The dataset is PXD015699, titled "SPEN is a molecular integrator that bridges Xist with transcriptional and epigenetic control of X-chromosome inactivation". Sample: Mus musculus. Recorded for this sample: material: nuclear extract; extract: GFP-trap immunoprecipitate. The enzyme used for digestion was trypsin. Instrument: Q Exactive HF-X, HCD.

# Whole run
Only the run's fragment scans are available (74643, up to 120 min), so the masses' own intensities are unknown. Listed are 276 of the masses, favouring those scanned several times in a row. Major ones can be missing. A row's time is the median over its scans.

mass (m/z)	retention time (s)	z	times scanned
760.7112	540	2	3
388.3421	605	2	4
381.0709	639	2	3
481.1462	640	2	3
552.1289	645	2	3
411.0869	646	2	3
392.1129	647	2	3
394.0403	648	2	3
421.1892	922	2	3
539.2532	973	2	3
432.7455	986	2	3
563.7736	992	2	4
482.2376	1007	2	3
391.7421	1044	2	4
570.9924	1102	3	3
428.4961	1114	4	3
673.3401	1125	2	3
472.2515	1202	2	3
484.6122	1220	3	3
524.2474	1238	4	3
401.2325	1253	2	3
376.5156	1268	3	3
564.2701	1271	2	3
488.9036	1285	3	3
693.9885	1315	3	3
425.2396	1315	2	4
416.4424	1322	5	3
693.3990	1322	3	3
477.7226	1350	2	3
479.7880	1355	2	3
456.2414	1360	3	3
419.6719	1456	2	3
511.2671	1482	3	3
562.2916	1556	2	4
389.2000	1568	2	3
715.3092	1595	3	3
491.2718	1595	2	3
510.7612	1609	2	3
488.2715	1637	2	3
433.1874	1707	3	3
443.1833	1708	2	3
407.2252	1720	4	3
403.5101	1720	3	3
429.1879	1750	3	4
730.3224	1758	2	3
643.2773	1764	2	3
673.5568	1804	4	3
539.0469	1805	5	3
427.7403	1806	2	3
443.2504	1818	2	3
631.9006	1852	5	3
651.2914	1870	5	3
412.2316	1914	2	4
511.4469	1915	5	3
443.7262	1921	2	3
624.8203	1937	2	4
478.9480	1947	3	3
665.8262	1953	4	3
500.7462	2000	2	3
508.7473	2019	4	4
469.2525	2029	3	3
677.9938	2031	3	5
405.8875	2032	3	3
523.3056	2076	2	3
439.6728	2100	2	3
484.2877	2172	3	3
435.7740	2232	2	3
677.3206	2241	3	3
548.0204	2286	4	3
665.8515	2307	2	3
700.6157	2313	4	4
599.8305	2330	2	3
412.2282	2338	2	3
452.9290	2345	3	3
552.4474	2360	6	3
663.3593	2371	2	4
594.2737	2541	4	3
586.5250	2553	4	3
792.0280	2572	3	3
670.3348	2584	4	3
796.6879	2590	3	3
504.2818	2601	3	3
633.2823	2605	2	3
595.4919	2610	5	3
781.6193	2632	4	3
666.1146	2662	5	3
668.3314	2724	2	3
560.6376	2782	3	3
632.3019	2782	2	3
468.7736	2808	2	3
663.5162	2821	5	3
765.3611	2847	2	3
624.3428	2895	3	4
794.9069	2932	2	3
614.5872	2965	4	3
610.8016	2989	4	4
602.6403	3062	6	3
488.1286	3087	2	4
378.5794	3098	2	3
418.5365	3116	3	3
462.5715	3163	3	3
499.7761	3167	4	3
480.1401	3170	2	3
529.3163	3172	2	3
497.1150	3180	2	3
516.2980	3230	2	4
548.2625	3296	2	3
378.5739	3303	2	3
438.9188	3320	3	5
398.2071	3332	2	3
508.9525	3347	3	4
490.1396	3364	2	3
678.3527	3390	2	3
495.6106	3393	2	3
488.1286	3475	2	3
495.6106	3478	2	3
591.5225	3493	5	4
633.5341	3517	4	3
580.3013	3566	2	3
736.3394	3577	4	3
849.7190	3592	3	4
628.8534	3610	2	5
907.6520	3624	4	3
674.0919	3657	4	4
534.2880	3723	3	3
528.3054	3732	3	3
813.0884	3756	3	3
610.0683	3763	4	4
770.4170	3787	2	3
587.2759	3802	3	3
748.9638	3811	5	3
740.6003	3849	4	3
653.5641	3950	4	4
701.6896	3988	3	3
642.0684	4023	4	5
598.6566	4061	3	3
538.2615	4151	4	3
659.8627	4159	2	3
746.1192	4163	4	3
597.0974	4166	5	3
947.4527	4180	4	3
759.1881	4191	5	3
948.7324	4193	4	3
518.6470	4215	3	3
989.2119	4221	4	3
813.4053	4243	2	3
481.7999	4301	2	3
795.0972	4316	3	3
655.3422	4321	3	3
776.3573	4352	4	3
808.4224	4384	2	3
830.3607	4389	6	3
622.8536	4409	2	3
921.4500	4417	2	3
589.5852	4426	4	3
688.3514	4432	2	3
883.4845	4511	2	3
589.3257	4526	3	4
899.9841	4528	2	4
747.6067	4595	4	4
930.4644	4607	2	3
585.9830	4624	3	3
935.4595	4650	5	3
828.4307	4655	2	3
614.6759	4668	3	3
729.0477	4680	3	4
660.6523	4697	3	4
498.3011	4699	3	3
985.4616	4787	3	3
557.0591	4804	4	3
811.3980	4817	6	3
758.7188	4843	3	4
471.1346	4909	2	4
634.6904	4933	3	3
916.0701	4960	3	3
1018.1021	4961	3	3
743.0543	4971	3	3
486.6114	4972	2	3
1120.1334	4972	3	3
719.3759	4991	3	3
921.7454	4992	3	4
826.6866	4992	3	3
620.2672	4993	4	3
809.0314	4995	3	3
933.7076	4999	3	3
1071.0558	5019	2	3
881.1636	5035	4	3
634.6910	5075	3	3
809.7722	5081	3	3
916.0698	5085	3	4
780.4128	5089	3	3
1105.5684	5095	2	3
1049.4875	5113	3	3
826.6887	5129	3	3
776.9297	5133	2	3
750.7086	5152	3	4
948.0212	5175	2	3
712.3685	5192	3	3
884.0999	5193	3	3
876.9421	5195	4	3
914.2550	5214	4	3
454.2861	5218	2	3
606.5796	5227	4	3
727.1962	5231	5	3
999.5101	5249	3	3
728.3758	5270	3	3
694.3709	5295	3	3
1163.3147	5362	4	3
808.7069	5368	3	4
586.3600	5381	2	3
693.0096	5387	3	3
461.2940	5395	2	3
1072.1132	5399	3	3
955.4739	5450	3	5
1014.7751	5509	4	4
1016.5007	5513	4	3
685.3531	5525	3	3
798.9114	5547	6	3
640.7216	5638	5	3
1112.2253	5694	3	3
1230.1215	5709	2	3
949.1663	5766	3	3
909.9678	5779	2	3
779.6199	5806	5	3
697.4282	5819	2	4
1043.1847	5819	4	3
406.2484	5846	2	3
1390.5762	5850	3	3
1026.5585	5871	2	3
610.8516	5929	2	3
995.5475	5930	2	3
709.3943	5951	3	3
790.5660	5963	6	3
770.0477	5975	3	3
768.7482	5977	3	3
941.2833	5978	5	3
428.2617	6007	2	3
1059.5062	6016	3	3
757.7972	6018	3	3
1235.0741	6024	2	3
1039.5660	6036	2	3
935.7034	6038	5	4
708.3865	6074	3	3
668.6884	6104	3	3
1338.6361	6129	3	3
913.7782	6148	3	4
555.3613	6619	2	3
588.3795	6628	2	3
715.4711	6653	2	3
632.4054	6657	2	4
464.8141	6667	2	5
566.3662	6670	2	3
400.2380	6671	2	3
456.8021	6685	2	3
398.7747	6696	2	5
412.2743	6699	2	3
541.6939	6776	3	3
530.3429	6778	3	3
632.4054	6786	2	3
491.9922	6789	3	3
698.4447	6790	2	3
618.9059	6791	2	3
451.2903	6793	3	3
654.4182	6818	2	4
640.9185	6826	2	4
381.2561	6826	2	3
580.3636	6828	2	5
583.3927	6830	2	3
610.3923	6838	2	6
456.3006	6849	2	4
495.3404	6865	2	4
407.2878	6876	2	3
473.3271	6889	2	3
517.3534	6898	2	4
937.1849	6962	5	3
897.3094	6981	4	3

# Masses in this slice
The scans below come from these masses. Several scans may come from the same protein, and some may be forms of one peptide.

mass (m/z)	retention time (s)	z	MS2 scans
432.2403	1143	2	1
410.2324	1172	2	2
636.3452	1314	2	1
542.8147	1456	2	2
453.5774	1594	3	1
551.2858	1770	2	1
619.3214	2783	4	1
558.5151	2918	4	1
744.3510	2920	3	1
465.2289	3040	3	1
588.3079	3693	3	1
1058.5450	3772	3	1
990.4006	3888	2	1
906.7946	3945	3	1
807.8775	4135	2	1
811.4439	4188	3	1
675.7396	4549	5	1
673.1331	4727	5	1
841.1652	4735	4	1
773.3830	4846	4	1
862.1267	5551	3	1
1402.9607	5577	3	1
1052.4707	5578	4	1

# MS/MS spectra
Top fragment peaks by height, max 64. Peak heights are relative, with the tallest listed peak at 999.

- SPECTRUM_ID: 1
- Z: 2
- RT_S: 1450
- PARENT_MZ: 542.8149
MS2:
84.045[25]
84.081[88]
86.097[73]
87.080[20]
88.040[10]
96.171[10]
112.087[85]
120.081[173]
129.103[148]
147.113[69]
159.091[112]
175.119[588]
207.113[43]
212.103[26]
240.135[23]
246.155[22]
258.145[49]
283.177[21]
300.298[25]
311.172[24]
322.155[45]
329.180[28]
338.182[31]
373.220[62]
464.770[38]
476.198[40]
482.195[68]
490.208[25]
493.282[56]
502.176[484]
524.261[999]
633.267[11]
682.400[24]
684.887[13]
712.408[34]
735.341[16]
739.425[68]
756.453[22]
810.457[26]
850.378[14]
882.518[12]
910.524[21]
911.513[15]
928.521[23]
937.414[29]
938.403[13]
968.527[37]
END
Best candidate: VGTAGIGRPTR
How sure: almost certain, 99%
Source protein: Hypermethylated in cancer 2 protein (Hic2, Q9JLZ6)
Peak labels: 175.119 y1+ +R, 373.220 y3+ +PT, 756.453 y7+, 928.521 y9+ +TA, 464.770 y9++, 493.282 y10++ +G, 258.145 b3+ +VGT, 329.180 b4+ +A, 712.408 b8+, 910.524 b10+ +PT, 682.400 y6-NH3+, 739.425 y7-NH3+, 810.457 y8-NH3+, 911.513 y9-NH3+, 968.527 y10-NH3+, 240.135 b3-H2O+, 311.172 b4-H2O+, 129.103 a2+, 882.518 a10+, 86.097 L/I immonium, 112.087 R-NH3 immonium

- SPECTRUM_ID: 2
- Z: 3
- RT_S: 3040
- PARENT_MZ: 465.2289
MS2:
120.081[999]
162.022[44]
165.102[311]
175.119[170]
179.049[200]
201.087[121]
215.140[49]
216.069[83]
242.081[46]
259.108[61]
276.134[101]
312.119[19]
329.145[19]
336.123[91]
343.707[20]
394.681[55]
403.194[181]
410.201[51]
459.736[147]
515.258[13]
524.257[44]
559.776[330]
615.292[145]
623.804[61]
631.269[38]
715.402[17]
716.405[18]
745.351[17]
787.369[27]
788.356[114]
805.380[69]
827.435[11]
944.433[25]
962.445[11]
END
Best candidate: FQAEIPMMRDR
How sure: almost certain, 99%
Source protein: Mitotic deacetylase associated SANT domain protein (Mideas, E9Q2I4)
Peak labels: 175.119 y1+ +R, 805.380 y6+, 403.194 y6++, 459.736 y7++ +I, 524.257 y8++ +E, 559.776 y9++ +A, 623.804 y10++ +Q, 276.134 b2+ +FQ, 787.369 y6-H2O+, 788.356 y6-NH3+, 394.681 y6-NH3++, 615.292 y10-NH3++, 259.108 b2-NH3+, 201.087 internal AE, 329.145 internal QAE, 631.269 internal PMMRD, 120.081 F immonium

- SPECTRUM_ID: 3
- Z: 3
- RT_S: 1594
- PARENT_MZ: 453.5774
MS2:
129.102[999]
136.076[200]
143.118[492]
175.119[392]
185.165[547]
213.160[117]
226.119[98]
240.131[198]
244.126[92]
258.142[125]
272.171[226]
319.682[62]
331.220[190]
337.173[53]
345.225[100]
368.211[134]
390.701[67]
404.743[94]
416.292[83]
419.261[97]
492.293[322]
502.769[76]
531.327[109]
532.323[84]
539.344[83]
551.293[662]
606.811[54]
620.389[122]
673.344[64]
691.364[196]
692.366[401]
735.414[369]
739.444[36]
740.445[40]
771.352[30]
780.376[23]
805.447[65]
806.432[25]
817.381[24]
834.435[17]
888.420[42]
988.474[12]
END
Best candidate: KEPVAGSPFDRR
How sure: highly likely, 90%
Source protein: Hypermethylated in cancer 2 protein (Hic2, Q9JLZ6)
Peak labels: 175.119 y1+ +R, 331.220 y2+ +R, 502.769 y9++, 551.293 y10++ +P, 258.142 b2+ +KE, 673.344 y5-NH3+, 337.173 y5-NH3++, 606.811 y11-H2O++, 240.131 b2-H2O+

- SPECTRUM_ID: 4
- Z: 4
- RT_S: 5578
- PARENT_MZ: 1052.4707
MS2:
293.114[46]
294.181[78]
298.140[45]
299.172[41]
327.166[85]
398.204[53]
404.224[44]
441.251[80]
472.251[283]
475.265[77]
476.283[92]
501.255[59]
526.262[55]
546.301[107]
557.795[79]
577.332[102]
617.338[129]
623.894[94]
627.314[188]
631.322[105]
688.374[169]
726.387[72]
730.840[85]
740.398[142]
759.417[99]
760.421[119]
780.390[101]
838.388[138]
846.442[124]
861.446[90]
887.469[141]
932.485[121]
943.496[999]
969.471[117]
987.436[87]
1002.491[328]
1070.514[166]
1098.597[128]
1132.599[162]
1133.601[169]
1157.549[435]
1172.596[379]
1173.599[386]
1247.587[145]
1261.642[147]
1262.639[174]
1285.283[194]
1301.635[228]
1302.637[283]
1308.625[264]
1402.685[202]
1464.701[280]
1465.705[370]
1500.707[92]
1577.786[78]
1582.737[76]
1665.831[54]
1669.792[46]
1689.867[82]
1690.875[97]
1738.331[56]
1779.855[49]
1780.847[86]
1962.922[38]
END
Best candidate: DYGPRPDADSESDNSDNNTIFVQGLGEGVSTDQVGEFFK
How sure: about even, 60%
Not ruled out: other (about even, 40%)
Source protein: TAF15 RNA polymerase II, TATA box binding protein (TBP)-associated factor (Taf15, Q8BQ46), if the peptide is right
Peak labels: 294.181 y2+ +FK, 441.251 y3+ +F, 627.314 y5+ +GE, 726.387 y6+ +V, 969.471 y8+ +DQ, 1070.514 y9+ +T, 1157.549 y10+ +S, 1669.792 y16+, 1779.855 y17-H2O+, 1780.847 y17-NH3+
Another precursor seems to contribute: RTLSSSTQASIEIDSLYEGIDFYTSITR (3+), giving 476.283 y4+, 577.332 y5+, 740.398 y6+, 861.446 b8+, 887.469 y7+, 932.485 b9+, 1002.491 y8+, 1132.599 b11+, 1172.596 y10+, 1261.642 b12+, 1301.635 y11+, 1464.701 y12+, 1577.786 y13+, 1689.867 b16+

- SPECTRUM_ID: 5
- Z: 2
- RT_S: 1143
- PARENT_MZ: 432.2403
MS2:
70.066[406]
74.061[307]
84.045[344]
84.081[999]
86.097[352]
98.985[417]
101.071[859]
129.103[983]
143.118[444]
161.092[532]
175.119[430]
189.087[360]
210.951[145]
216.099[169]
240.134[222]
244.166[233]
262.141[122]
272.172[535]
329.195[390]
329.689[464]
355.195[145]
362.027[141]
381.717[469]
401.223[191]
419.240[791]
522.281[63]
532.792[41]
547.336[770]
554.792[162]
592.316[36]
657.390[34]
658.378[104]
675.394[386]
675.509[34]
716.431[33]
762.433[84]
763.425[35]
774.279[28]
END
Best candidate: TSQKFPR
How sure: almost certain, 99%
Source protein: Mitotic deacetylase associated SANT domain protein (Mideas, E9Q2I4)
Peak labels: 175.119 y1+ +R, 272.172 y2+ +P, 419.240 y3+ +F, 547.336 y4+ +K, 675.394 y5+ +Q, 762.433 y6+ +S, 381.717 y6++, 189.087 b2+ +TS, 592.316 b5+ +QKF, 329.689 y5-NH3++, 74.061 a1+, 161.092 a2+, 216.099 internal SQ, 70.066 P immonium, 84.045 Q-NH3 immonium, 84.081 K-NH3 immonium, 101.071 Q immonium

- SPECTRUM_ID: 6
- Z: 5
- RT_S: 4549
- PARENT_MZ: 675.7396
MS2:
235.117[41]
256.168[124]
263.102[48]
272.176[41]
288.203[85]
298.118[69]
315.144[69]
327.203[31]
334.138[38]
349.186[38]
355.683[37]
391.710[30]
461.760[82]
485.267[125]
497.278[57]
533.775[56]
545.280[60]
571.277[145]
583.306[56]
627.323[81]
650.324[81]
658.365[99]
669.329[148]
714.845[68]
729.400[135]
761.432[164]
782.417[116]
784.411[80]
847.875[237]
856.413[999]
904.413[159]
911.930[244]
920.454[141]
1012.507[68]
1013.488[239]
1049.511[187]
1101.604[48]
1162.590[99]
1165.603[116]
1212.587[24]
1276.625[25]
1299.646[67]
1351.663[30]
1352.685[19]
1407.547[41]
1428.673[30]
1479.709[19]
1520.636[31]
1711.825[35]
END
Best candidate: ALAAFDPHKADLVWQPWEHLESSWEKQR
How sure: highly likely, 90%
Source protein: Mitotic deacetylase associated SANT domain protein (Mideas, E9Q2I4)
Peak labels: 920.454 y7+, 1049.511 y8+ +E, 1162.590 y9+ +L, 1299.646 y10+ +H, 650.324 y10++, 1428.673 y11+ +E, 714.845 y11++, 1711.825 y13+ +PW, 856.413 y13++, 571.277 y13+++, 1013.488 y15++ +WQ, 1212.587 y19++, 1276.625 y20++ +K, 256.168 b3+ +ALA, 327.203 b4+ +A, 911.930 y14-NH3++, 235.117 internal PH, 263.102 internal FD, 315.144 internal WQ, 334.138 internal AFD
Another precursor seems to contribute: HLTNPFLVASTLALQQNR (3+), giving 545.280 y4+, 658.365 y5+, 729.400 y6+, 1101.604 y10+

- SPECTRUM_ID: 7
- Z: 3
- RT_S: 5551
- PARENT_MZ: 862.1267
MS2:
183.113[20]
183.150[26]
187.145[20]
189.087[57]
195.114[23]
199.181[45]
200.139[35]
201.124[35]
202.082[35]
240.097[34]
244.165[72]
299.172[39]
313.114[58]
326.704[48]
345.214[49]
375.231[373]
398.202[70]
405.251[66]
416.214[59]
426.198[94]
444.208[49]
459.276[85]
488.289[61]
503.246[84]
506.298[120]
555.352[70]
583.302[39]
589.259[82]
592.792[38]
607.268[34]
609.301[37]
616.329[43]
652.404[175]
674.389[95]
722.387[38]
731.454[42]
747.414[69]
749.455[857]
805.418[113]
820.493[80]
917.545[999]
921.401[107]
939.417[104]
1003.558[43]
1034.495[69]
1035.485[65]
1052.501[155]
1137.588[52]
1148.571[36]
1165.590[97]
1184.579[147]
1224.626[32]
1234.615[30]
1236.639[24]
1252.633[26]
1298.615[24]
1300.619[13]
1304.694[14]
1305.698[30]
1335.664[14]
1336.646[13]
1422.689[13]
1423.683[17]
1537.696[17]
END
Best candidate: EGSGLYFNAIISTSNIPAPPPITPK
How sure: almost certain, 99%
Source protein: Mitotic deacetylase associated SANT domain protein (Mideas, E9Q2I4)
Peak labels: 244.165 y2+ +PK, 345.214 y3+ +T, 555.352 y5+ +PI, 652.404 y6+ +P, 326.704 y6++, 749.455 y7+ +P, 375.231 y7++, 820.493 y8+ +A, 917.545 y9+ +P, 459.276 y9++, 444.208 b5+, 607.268 b6+ +Y, 939.417 b9+ +FNA, 1052.501 b10+ +I, 1165.590 b11+ +I, 1252.633 b12+ +S, 313.114 b4-H2O+, 426.198 b5-H2O+, 589.259 b6-H2O+, 921.401 b9-H2O+, 1034.495 b10-H2O+, 1035.485 b10-NH3+, 1148.571 b11-NH3+, 1234.615 b12-H2O+, 1335.664 b13-H2O+, 1336.646 b13-NH3+, 1422.689 b14-H2O+, 1423.683 b14-NH3+, 416.214 a5+, 1137.588 a11+, 1224.626 a12+, 183.113 internal IS-H2O, 189.087 internal ST, 195.114 internal PP, 201.124 internal IS, 202.082 internal SN, 299.172 internal NAI, 405.251 internal PPPI, 506.298 internal PPPIT

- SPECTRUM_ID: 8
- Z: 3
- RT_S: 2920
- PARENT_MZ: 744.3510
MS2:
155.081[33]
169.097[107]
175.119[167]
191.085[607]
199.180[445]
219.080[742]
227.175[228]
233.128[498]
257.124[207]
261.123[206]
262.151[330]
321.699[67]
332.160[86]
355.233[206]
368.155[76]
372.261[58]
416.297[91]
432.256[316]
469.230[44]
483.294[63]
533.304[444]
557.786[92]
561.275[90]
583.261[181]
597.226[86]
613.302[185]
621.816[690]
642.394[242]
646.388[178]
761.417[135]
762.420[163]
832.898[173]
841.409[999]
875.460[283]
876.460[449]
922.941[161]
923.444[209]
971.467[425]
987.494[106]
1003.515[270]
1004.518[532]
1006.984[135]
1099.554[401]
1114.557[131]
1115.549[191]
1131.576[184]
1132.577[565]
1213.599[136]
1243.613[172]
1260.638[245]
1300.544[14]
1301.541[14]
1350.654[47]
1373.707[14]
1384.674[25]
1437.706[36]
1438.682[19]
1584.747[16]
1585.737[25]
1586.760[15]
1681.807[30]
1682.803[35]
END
Best candidate: SMAPYPFSHNPDMNPELRK
How sure: almost certain, 99%
Source protein: Mitotic deacetylase associated SANT domain protein (Mideas, E9Q2I4)
Peak labels: 416.297 y3+ +LRK, 642.394 y5+ +PE, 321.699 y5++, 1099.554 y9+, 1213.599 y10+ +N, 1350.654 y11+ +H, 1584.747 y13+ +FS, 1681.807 y14+ +P, 841.409 y14++, 922.941 y15++ +Y, 971.467 y16++ +P, 1006.984 y17++ +A, 219.080 b2+ +SM, 832.898 y14-NH3++, 191.085 a2+, 332.160 internal APY, 583.261 internal PFSHN, 923.444 y15++ iso1, 1585.737 y13+ iso1, 1682.803 y14+ iso1

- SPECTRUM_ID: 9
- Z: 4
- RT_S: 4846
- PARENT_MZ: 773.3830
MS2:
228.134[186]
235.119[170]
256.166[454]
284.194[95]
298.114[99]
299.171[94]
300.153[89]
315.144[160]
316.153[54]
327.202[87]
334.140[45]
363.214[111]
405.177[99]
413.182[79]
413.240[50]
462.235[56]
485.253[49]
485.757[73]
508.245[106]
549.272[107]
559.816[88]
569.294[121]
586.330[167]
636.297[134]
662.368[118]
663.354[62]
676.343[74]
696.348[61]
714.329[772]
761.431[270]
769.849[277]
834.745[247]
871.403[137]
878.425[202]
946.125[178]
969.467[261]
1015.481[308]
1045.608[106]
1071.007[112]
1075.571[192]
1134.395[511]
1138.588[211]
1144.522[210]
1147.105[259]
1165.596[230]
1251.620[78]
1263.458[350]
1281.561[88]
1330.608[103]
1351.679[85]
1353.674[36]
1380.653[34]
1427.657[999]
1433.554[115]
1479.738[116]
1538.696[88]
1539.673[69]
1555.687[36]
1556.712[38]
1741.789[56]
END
Relative to scan 6, the neutral mass is about 284.16 Da lighter. Shared peaks include scan 6's b3+ and b4+. Moved by the same mass, divided by the ion's charge: scan 6's y7+ to 636.297 (y5+ here), y9+ to 878.425 (y7+ here), y10+ to 1015.481 (y8+ here), y10++ to 508.245 (y8++ here), y11+ to 1144.522 (y9+ here).
Best candidate: ALAAFDPHKADLVWQPWEHLESSWEK
How sure: almost certain, 99%
Source protein: Mitotic deacetylase associated SANT domain protein (Mideas, E9Q2I4)
Peak labels: 462.235 y3+ +WEK, 549.272 y4+ +S, 636.297 y5+ +S, 878.425 y7+ +LE, 1015.481 y8+ +H, 508.245 y8++, 1144.522 y9+ +E, 1330.608 y10+ +W, 1427.657 y11+ +P, 714.329 y11++, 1741.789 y13+ +WQ, 871.403 y13++, 1251.620 y20++, 834.745 y20+++, 969.467 y24+++, 256.166 b3+ +ALA, 327.202 b4+ +A, 569.294 b11++, 1538.696 y12-NH3+, 769.849 y12-NH3++, 235.119 internal PH, 300.153 internal ADL, 315.144 internal WQ, 334.140 internal AFD, 363.214 internal PHK, 405.177 internal AAFD, 413.182 internal PWE

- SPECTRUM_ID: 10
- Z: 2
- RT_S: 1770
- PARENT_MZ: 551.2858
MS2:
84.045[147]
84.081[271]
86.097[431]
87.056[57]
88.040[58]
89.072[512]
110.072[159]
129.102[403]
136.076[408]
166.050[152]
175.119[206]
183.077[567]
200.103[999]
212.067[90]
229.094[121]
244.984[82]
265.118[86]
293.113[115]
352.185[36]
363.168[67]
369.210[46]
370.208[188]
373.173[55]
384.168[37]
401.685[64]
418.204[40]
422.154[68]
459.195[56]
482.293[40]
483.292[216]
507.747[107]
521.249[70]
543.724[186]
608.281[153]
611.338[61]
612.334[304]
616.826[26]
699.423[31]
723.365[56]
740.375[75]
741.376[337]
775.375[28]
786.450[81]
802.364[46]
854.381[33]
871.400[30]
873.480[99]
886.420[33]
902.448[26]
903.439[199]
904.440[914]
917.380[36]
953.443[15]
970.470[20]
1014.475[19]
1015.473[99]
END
Best candidate: NNSSGRAPSVI
How sure: highly likely, 90%
Source protein: Arf-GAP with GTPase, ANK repeat and PH domain-containing protein 1 (Agap1, Q8BXK8)
Peak labels: 699.423 y7+, 786.450 y8+ +S, 873.480 y9+ +S, 229.094 b2+ +NN, 871.400 b9+, 970.470 b10+ +V, 212.067 b2-NH3+, 854.381 b9-NH3+, 953.443 b10-NH3+, 87.056 a1+, 86.097 L/I immonium

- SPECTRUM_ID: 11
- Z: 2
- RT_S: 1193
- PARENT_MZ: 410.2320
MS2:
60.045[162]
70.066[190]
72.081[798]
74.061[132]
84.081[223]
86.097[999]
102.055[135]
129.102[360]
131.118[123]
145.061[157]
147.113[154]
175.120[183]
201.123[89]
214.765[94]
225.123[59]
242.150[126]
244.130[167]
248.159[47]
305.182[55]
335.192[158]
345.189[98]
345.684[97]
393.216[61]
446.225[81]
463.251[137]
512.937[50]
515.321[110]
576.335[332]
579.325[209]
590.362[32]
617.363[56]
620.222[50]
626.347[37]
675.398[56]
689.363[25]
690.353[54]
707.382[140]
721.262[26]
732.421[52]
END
Best candidate: SGVIQSTK
How sure: almost certain, 99%
Source protein: Mitotic deacetylase associated SANT domain protein (Mideas, E9Q2I4)
Peak labels: 147.113 y1+ +K, 248.159 y2+ +T, 335.192 y3+ +S, 463.251 y4+ +Q, 576.335 y5+ +I, 675.398 y6+ +V, 732.421 y7+ +G, 145.061 b2+ +SG, 244.130 b3+ +V, 129.102 y1-H2O+, 446.225 y4-NH3+, 60.045 a1+, 242.150 internal IQ, 72.081 V immonium, 74.061 T immonium, 84.081 K-NH3 immonium, 86.097 L/I immonium

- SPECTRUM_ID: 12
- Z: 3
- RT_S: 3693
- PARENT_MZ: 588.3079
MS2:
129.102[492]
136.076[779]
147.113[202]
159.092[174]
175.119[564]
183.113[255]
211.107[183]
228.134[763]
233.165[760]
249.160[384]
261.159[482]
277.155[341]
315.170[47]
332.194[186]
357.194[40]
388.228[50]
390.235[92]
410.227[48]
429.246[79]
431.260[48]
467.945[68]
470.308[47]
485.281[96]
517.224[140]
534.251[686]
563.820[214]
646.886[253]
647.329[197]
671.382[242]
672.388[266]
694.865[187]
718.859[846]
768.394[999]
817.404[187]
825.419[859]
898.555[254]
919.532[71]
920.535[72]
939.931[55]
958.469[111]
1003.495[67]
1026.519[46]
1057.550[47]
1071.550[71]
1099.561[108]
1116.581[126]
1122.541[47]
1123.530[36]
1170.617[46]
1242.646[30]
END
Best candidate: INVGTRFQAEIPMMR
How sure: almost certain, 99%
Source protein: Mitotic deacetylase associated SANT domain protein (Mideas, E9Q2I4)
Peak labels: 175.119 y1+ +R, 534.251 y4+ +PMM, 647.329 y5+ +I, 1122.541 y9+, 718.859 y12++ +GTR, 768.394 y13++ +V, 825.419 y14++ +N, 228.134 b2+ +IN, 1116.581 b10+, 517.224 y4-NH3+, 211.107 b2-NH3+, 1099.561 b10-NH3+

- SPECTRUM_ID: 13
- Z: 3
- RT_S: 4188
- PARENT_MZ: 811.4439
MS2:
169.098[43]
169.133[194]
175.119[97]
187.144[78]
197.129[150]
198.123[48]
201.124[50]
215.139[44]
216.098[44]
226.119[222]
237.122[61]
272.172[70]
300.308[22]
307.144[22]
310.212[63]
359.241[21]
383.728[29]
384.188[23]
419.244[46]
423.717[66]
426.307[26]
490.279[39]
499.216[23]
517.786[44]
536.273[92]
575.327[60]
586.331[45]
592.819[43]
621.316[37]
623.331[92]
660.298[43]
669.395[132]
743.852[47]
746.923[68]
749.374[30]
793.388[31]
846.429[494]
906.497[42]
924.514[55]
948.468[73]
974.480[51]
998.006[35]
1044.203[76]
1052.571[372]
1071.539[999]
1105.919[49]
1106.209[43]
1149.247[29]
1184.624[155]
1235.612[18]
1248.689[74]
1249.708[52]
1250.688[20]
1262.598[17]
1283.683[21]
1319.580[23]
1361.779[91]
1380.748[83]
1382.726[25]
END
Best candidate: KALLQDPASQPVLPQPQMAFPR
How sure: almost certain, 99%
Source protein: Mitotic deacetylase associated SANT domain protein (Mideas, E9Q2I4)
Peak labels: 175.119 y1+ +R, 272.172 y2+ +P, 419.244 y3+ +F, 490.279 y4+ +A, 621.316 y5+ +M, 749.374 y6+ +Q, 846.429 y7+ +P, 423.717 y7++, 974.480 y8+ +Q, 1071.539 y9+ +P, 536.273 y9++, 1184.624 y10+ +L, 592.819 y10++, 1283.683 y11+ +V, 1380.748 y12+ +P, 426.307 b4+, 669.395 b6+ +QD, 383.728 b7++ +P, 924.514 b9+ +AS, 1052.571 b10+ +Q, 575.327 b11++ +P, 1248.689 b12+ +V, 1361.779 b13+ +L, 906.497 b17++, 517.786 b10-H2O++, 169.098 internal PA, 169.133 internal PV-CO, 197.129 internal PV, 198.123 internal QP-CO, 216.098 internal SQ, 226.119 internal QP, 310.212 internal PVL, 384.188 internal PASQ

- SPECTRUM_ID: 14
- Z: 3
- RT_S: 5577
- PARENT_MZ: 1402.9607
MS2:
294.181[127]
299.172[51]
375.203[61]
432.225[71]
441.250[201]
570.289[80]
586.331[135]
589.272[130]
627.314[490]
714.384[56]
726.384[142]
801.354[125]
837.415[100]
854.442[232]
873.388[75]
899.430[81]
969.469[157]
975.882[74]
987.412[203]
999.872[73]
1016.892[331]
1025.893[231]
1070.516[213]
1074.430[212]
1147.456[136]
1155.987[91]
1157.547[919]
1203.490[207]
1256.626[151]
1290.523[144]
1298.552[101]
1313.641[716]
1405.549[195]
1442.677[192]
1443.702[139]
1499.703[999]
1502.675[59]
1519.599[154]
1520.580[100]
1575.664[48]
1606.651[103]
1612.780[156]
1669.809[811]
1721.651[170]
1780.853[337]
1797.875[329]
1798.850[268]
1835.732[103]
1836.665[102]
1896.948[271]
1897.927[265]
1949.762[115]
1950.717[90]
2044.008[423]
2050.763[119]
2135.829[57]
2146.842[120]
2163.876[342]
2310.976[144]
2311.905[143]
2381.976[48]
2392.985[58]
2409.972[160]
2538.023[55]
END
Best candidate: DYGPRPDADSESDNSDNNTIFVQGLGEGVSTDQVGEFFK
How sure: almost certain, 99%
Source protein: TAF15 RNA polymerase II, TATA box binding protein (TBP)-associated factor (Taf15, Q8BQ46)
Peak labels: 294.181 y2+ +FK, 441.250 y3+ +F, 570.289 y4+ +E, 627.314 y5+ +G, 726.384 y6+ +V, 854.442 y7+ +Q, 969.469 y8+ +D, 1070.516 y9+ +T, 1157.547 y10+ +S, 1256.626 y11+ +V, 1313.641 y12+ +G, 1442.677 y13+ +E, 1499.703 y14+ +G, 1612.780 y15+ +L, 1669.809 y16+ +G, 1797.875 y17+ +Q, 899.430 y17++, 1896.948 y18+ +V, 2044.008 y19+ +F, 1502.675 y28++, 589.272 b5+, 801.354 b7+ +PD, 987.412 b9+ +AD, 1074.430 b10+ +S, 1203.490 b11+ +E, 1290.523 b12+ +S, 1405.549 b13+ +D, 1519.599 b14+ +N, 1606.651 b15+ +S, 1721.651 b16+ +D, 1949.762 b18+ +NN, 2050.763 b19+ +T, 1025.893 b19++, 2163.876 b20+ +I, 2310.976 b21+ +F, 1155.987 b21++, 2409.972 b22+ +V, 837.415 y7-NH3+, 1780.853 y17-NH3+, 1016.892 b19-H2O++, 2146.842 b20-NH3+, 1147.456 b21-NH3++, 2392.985 b22-NH3+, 299.172 internal QGL, 375.203 internal FVQ, 432.225 internal FVQG

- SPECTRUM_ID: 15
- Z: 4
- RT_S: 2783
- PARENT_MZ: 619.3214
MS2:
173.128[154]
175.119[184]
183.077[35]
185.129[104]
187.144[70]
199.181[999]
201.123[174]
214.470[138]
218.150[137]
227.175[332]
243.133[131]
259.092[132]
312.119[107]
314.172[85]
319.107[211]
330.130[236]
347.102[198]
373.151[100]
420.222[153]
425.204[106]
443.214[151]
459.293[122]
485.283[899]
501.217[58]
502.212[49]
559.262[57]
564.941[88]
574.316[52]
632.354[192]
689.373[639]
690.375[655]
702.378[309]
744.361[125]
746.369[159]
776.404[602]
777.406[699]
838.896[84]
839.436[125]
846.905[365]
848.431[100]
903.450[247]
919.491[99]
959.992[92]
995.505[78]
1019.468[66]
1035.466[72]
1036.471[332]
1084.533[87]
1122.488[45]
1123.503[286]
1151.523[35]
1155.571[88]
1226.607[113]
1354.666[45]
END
Best candidate: LLEEALISNHQAAGSTHGADLQAK
How sure: almost certain, 99%
Source protein: ATP-dependent DNA helicase Q5 (Recql5, Q8VID5)
Peak labels: 218.150 y2+ +AK, 459.293 y4+ +LQ, 574.316 y5+ +D, 702.378 y7+ +GA, 839.436 y8+ +H, 420.222 y8++, 314.172 y9+++ +T, 1084.533 y11+ +GS, 1155.571 y12+ +A, 1226.607 y13+ +A, 1354.666 y14+ +Q, 746.369 y15++ +H, 846.905 y17++ +SN, 564.941 y17+++, 903.450 y18++ +I, 959.992 y19++ +L, 995.505 y20++ +A, 227.175 b2+ +LL, 201.123 y2-NH3+, 199.181 a2+, 312.119 internal EEA-H2O, 330.130 internal EEA, 443.214 internal LEEA

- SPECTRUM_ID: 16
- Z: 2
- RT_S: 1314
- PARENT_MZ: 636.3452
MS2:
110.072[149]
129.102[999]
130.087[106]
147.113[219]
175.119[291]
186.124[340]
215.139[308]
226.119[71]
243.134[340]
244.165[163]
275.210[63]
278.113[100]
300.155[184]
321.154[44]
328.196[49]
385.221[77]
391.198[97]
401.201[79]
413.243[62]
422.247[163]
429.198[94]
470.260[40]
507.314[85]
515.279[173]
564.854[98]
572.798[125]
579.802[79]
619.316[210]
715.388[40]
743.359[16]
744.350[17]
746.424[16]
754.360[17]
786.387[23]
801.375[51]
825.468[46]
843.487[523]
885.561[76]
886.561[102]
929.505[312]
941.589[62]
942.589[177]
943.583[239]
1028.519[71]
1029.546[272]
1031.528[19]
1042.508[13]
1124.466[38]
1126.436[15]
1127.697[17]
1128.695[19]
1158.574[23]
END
Best candidate: LEGEPSMRKPK
How sure: almost certain, 99%
Source protein: Mitotic deacetylase associated SANT domain protein (Mideas, E9Q2I4)
Peak labels: 147.113 y1+ +K, 244.165 y2+ +P, 843.487 y7+, 422.247 y7++, 1029.546 y9+ +GE, 515.279 y9++, 579.802 y10++ +E, 243.134 b2+ +LE, 300.155 b3+ +G, 429.198 b4+ +E, 1028.519 b9+, 129.102 y1-H2O+, 130.087 y1-NH3+, 825.468 y7-H2O+, 413.243 y7-H2O++, 215.139 a2+, 401.201 a4+

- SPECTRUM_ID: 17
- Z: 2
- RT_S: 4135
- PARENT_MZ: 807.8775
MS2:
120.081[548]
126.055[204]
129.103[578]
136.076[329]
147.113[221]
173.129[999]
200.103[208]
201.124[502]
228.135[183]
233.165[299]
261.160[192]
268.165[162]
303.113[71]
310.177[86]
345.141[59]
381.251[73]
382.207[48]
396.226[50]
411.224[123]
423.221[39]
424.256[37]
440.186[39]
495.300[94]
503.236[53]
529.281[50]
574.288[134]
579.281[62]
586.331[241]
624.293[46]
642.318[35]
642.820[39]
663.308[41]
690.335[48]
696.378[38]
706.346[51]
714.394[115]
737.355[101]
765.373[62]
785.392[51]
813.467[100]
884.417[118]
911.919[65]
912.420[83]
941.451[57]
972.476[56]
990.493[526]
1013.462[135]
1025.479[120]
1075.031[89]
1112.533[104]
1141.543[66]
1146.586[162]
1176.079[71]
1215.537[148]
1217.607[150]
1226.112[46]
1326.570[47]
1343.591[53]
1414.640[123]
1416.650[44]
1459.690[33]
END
Best candidate: TVAQCVEFYYTYK
How sure: almost certain, 99%
Source protein: Mitotic deacetylase associated SANT domain protein (Mideas, E9Q2I4)
Peak labels: 147.113 y1+ +K, 310.177 y2+ +Y, 411.224 y3+ +T, 574.288 y4+ +Y, 737.355 y5+ +Y, 884.417 y6+ +F, 1013.462 y7+ +E, 1112.533 y8+ +V, 1215.537 y9+ +C, 1343.591 y10+ +Q, 1414.640 y11+ +A, 201.124 b2+ +TV, 503.236 b5+ +AQC, 129.103 y1-H2O+, 1326.570 y10-NH3+, 382.207 b4-H2O+, 173.129 a2+, 200.103 internal AQ, 303.113 internal AQC, 120.081 F immonium, 136.076 Y immonium

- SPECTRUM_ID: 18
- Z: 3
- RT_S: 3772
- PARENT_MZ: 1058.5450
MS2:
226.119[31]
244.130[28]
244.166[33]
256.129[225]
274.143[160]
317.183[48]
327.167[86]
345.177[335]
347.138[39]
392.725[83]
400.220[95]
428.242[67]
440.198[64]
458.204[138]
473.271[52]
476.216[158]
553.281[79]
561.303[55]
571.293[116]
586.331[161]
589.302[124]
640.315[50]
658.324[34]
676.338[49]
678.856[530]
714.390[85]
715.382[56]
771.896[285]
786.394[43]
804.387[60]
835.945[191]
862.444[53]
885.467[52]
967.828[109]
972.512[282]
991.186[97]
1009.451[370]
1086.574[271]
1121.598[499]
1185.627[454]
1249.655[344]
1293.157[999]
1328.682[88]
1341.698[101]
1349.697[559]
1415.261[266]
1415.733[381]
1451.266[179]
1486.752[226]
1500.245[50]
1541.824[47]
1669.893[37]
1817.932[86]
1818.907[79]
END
Best candidate: TTAAMLSQQAQVSSVKWPSSVMAPGRGLER
How sure: almost certain, 99%
Source protein: Mitotic deacetylase associated SANT domain protein (Mideas, E9Q2I4)
Peak labels: 392.725 y7++, 428.242 y8++ +A, 678.856 y13++, 771.896 y14++ +W, 835.945 y15++ +K, 885.467 y16++ +V, 972.512 y18++ +SS, 1121.598 y21++ +AQV, 1185.627 y22++ +Q, 1249.655 y23++ +Q, 1293.157 y24++ +S, 1349.697 y25++ +L, 991.186 y28+++ +AAM, 274.143 b3+ +TTA, 345.177 b4+ +A, 476.216 b5+ +M, 589.302 b6+ +L, 676.338 b7+ +S, 804.387 b8+ +Q, 1817.932 b17+, 1500.245 b29++, 400.220 y3-NH3+, 256.129 b3-H2O+, 327.167 b4-H2O+, 458.204 b5-H2O+, 571.293 b6-H2O+, 658.324 b7-H2O+, 786.394 b8-H2O+, 1341.698 b26-H2O++, 317.183 a4+, 561.303 a6+, 226.119 internal APG, 244.130 internal TAA

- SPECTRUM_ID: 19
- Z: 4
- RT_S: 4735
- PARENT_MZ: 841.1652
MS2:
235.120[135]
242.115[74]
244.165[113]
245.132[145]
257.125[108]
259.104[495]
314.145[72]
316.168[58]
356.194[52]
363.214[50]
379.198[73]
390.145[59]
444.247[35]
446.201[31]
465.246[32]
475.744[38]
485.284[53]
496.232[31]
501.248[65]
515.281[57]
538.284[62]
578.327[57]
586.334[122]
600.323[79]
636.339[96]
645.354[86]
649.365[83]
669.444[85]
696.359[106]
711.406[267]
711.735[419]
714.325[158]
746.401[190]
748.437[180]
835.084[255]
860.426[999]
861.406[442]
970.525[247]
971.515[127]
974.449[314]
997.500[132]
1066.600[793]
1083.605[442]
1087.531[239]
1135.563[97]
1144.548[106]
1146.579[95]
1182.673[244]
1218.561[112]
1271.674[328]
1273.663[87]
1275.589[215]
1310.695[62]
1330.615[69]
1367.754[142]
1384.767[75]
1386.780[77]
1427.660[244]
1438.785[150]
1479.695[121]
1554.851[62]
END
Against scan 9, the neutral mass is about 271.13 Da heavier. The peaks in common include scan 9's y10+, y11+ and y11++.
Best candidate: DRALAAFDPHKADLVWQPWEHLESSWEK
How sure: about even, 60%
Not ruled out: other (about even, 40%)
Source protein: Mitotic deacetylase associated SANT domain protein (Mideas, E9Q2I4), if the peptide is right
Peak labels: 1144.548 y9+, 1330.615 y10+ +W, 1427.660 y11+ +P, 714.325 y11++, 860.426 b8+, 861.406 y7-NH3+, 363.214 internal PHK
Another precursor seems to contribute: NSGMPPGAAAIAVLPVTLDTPMNRK (3+), giving 259.104 b3+, 390.145 b4+, 645.354 y5+, 746.401 y6+, 1271.674 y11+, 1384.767 y12+

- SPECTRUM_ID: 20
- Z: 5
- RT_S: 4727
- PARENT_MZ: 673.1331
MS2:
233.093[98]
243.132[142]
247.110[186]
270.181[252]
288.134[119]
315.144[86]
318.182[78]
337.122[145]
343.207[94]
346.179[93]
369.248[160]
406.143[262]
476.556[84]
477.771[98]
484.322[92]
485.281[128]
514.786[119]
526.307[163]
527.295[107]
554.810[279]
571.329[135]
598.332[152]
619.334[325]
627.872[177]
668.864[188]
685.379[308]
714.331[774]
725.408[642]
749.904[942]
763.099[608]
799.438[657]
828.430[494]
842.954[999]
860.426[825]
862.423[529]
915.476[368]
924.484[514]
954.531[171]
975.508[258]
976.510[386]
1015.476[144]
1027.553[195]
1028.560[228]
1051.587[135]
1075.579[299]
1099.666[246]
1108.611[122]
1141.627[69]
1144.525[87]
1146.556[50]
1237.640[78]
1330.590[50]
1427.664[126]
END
Against scan 9, the neutral mass is about 271.13 Da heavier. The peaks in common include that scan's y8+, y9+, y10+, y11+ and y11++. Shifted by that mass: scan 9's b3+ to 527.295 (b5+ here), b4+ to 598.332 (b6+ here).
Best candidate: DRALAAFDPHKADLVWQPWEHLESSWEK
How sure: highly likely, 90%
Source protein: Mitotic deacetylase associated SANT domain protein (Mideas, E9Q2I4)
Peak labels: 1015.476 y8+, 1144.525 y9+ +E, 1330.590 y10+ +W, 1427.664 y11+ +P, 714.331 y11++, 476.556 y11+++, 527.295 b5+, 598.332 b6+ +A, 860.426 b8+ +FD

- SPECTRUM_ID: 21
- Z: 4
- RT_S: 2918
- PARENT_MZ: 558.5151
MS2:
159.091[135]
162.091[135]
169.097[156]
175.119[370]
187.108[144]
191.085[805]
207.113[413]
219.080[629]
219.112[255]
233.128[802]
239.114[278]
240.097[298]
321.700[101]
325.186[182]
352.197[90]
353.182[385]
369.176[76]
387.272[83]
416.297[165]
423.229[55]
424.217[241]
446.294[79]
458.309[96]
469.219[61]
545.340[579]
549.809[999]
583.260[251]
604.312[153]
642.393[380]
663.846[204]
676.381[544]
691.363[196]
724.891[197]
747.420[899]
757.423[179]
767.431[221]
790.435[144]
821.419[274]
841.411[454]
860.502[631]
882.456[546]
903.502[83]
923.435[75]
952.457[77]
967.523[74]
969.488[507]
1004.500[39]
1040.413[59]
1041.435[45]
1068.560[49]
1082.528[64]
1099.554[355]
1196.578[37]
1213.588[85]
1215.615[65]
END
Same neutral mass as scan 8, at another charge and at about the same time. Recurring here: scan 8's b2+, y3+, y5+, y5++, y9+, y10+ and y14++.
Best candidate: SMAPYPFSHNPDMNPELRK
How sure: highly likely, 90%
Source protein: Mitotic deacetylase associated SANT domain protein (Mideas, E9Q2I4)
Peak labels: 416.297 y3+ +LRK, 545.340 y4+ +E, 642.393 y5+ +P, 321.700 y5++, 1099.554 y9+, 1213.588 y10+ +N, 841.411 y14++, 219.080 b2+ +SM, 1082.528 y9-NH3+, 1196.578 y10-NH3+, 191.085 a2+, 469.219 internal PFSH, 583.260 internal PFSHN
Another precursor seems to contribute: QQIAMSAIVR (2+), giving 175.119 y1+, 387.272 y3+, 458.309 y4+, 676.381 y6+, 747.420 y7+, 860.502 y8+

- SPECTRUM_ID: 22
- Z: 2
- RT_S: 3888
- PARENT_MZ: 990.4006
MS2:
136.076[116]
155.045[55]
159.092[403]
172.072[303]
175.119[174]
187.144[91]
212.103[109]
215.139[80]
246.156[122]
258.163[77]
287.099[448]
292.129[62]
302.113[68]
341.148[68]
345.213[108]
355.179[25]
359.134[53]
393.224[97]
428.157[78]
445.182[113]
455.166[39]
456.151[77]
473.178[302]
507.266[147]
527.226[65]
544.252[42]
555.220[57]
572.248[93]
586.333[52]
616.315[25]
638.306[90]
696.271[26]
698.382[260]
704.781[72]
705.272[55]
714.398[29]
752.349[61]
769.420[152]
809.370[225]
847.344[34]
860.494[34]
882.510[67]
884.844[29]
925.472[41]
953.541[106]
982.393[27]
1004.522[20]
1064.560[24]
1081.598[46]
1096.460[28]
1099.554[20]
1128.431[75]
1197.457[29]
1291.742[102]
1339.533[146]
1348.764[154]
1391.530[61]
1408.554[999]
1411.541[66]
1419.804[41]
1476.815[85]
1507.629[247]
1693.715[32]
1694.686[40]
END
Best candidate: NGDWVCP[Oxidation]NPS[Dehydrated]CGNMNFAR
How sure: less likely, 20%
Not ruled out: NGDWVCPNP[Oxidation]S[Dehydrated]CGNMNFAR (less likely, 20%); other (about even, 60%)
Too few site-determining ions to place the modification firmly.
Source protein: TAF15 RNA polymerase II, TATA box binding protein (TBP)-associated factor (Taf15, Q8BQ46), if the peptide is right
Peak labels, assuming the first: 175.119 y1+ +R, 246.156 y2+ +A, 393.224 y3+ +F, 507.266 y4+ +N, 638.306 y5+ +M, 752.349 y6+ +N, 809.370 y7+ +G, 1408.554 y13+, 704.781 y13++, 1507.629 y14+ +V, 1693.715 y15+ +W, 172.072 b2+ +NG, 287.099 b3+ +D, 473.178 b4+ +W, 572.248 b5+ +V, 1391.530 y13-NH3+, 696.271 y13-NH3++, 155.045 b2-NH3+, 455.166 b4-H2O+, 456.151 b4-NH3+, 555.220 b5-NH3+, 445.182 a4+, 544.252 a5+, 212.103 internal NP, 302.113 internal DW, 359.134 internal GDW, 428.157 internal CP[Oxidation]NP, 159.092 W immonium

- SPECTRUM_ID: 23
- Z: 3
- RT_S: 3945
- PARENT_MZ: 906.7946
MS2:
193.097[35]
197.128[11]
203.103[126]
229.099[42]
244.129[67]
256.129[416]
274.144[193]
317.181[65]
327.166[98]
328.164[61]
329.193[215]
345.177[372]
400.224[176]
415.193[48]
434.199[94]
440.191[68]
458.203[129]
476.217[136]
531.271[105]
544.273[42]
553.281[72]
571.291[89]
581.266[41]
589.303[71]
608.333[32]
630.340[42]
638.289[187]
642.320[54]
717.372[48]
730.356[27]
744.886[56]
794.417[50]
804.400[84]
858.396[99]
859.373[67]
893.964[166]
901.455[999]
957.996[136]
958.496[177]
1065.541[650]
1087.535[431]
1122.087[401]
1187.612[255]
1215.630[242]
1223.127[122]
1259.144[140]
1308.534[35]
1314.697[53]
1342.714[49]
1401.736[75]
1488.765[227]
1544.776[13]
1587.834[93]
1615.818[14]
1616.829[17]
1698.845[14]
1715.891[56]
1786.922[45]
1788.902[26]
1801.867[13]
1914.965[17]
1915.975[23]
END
Against scan 18, the neutral mass is about 455.25 Da lighter. Shared peaks include scan 18's b3+, b4+, b5+, b6+ and b8+. Shifted by that mass, divided by the ion's charge: scan 18's y14++ to 544.273 (y10++ here), y18++ to 744.886 (y14++ here), y21++ to 893.964 (y17++ here), y24++ to 1065.541 (y20++ here), y25++ to 1122.087 (y21++ here).
Best candidate: TTAAMLSQQAQVSSVKWPSSVMAPGR
How sure: almost certain, 99%
Source protein: Mitotic deacetylase associated SANT domain protein (Mideas, E9Q2I4)
Peak labels: 329.193 y3+ +PGR, 531.271 y5+ +MA, 630.340 y6+ +V, 717.372 y7+ +S, 901.455 y9+ +PS, 1087.535 y10+ +W, 544.273 y10++, 1215.630 y11+ +K, 1314.697 y12+ +V, 1401.736 y13+ +S, 1488.765 y14+ +S, 744.886 y14++, 1587.834 y15+ +V, 794.417 y15++, 1715.891 y16+ +Q, 1786.922 y17+ +A, 893.964 y17++, 1065.541 y20++ +SQQ, 1122.087 y21++ +L, 1187.612 y22++ +M, 1223.127 y23++ +A, 203.103 b2+ +TT, 274.144 b3+ +A, 345.177 b4+ +A, 476.217 b5+ +M, 589.303 b6+ +L, 804.400 b8+ +SQ, 1914.965 b18+, 957.996 b18++, 1698.845 y16-NH3+, 256.129 b3-H2O+, 327.166 b4-H2O+, 458.203 b5-H2O+, 571.291 b6-H2O+, 317.181 a4+, 244.129 internal TAA, 328.164 internal QQA, 415.193 internal SQQA, 958.496 b18++ iso1, 1915.975 b18+ iso1

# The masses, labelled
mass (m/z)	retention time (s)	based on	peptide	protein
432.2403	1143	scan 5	TSQKFPR	Mideas
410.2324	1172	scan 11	SGVIQSTK	Mideas
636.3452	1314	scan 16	LEGEPSMRKPK	Mideas
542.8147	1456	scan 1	VGTAGIGRPTR	Hic2
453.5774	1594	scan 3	KEPVAGSPFDRR	Hic2
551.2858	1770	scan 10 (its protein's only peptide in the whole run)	NNSSGRAPSVI	Agap1 (rests on one peptide)
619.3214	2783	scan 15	LLEEALISNHQAAGSTHGADLQAK	Recql5
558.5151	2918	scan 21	SMAPYPFSHNPDMNPELRK	Mideas
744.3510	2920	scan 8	SMAPYPFSHNPDMNPELRK	Mideas
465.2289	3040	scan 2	FQAEIPMMRDR	Mideas
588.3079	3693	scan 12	INVGTRFQAEIPMMR	Mideas
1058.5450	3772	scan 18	TTAAMLSQQAQVSSVKWPSSVMAPGRGLER	Mideas
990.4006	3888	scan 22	NGDWVCP[Oxidation]NPS[Dehydrated]CGNMNFAR (only a guess)	Taf15, if the peptide is right
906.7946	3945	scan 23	TTAAMLSQQAQVSSVKWPSSVMAPGR	Mideas
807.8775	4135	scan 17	TVAQCVEFYYTYK	Mideas
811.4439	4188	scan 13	KALLQDPASQPVLPQPQMAFPR	Mideas
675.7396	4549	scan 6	ALAAFDPHKADLVWQPWEHLESSWEKQR	Mideas
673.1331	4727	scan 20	DRALAAFDPHKADLVWQPWEHLESSWEK	Mideas
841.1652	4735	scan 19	DRALAAFDPHKADLVWQPWEHLESSWEK (uncertain)	Mideas, if the peptide is right
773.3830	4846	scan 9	ALAAFDPHKADLVWQPWEHLESSWEK	Mideas
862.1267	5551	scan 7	EGSGLYFNAIISTSNIPAPPPITPK	Mideas
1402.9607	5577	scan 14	DYGPRPDADSESDNSDNNTIFVQGLGEGVSTDQVGEFFK	Taf15
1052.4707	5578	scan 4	DYGPRPDADSESDNSDNNTIFVQGLGEGVSTDQVGEFFK (uncertain)	Taf15, if the peptide is right

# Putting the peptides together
- Scans 1 and 3: 2 peptides of Hypermethylated in cancer 2 protein (Hic2, Q9JLZ6). These scans cover residues 151-161 and 343-354 of its 619 residues.
- Scans 2, 5, 6, 7, 8, 9, 11, 12, 13, 16, 17, 18, 20, 21 and 23: 14 peptides of Mitotic deacetylase associated SANT domain protein (Mideas, E9Q2I4). These scans cover residues 83-112, 300-339, 443-450, 583-593, 657-681, 715-759, 855-867 and 901-907 of its 1089 residues. Scan 19 may belong here too.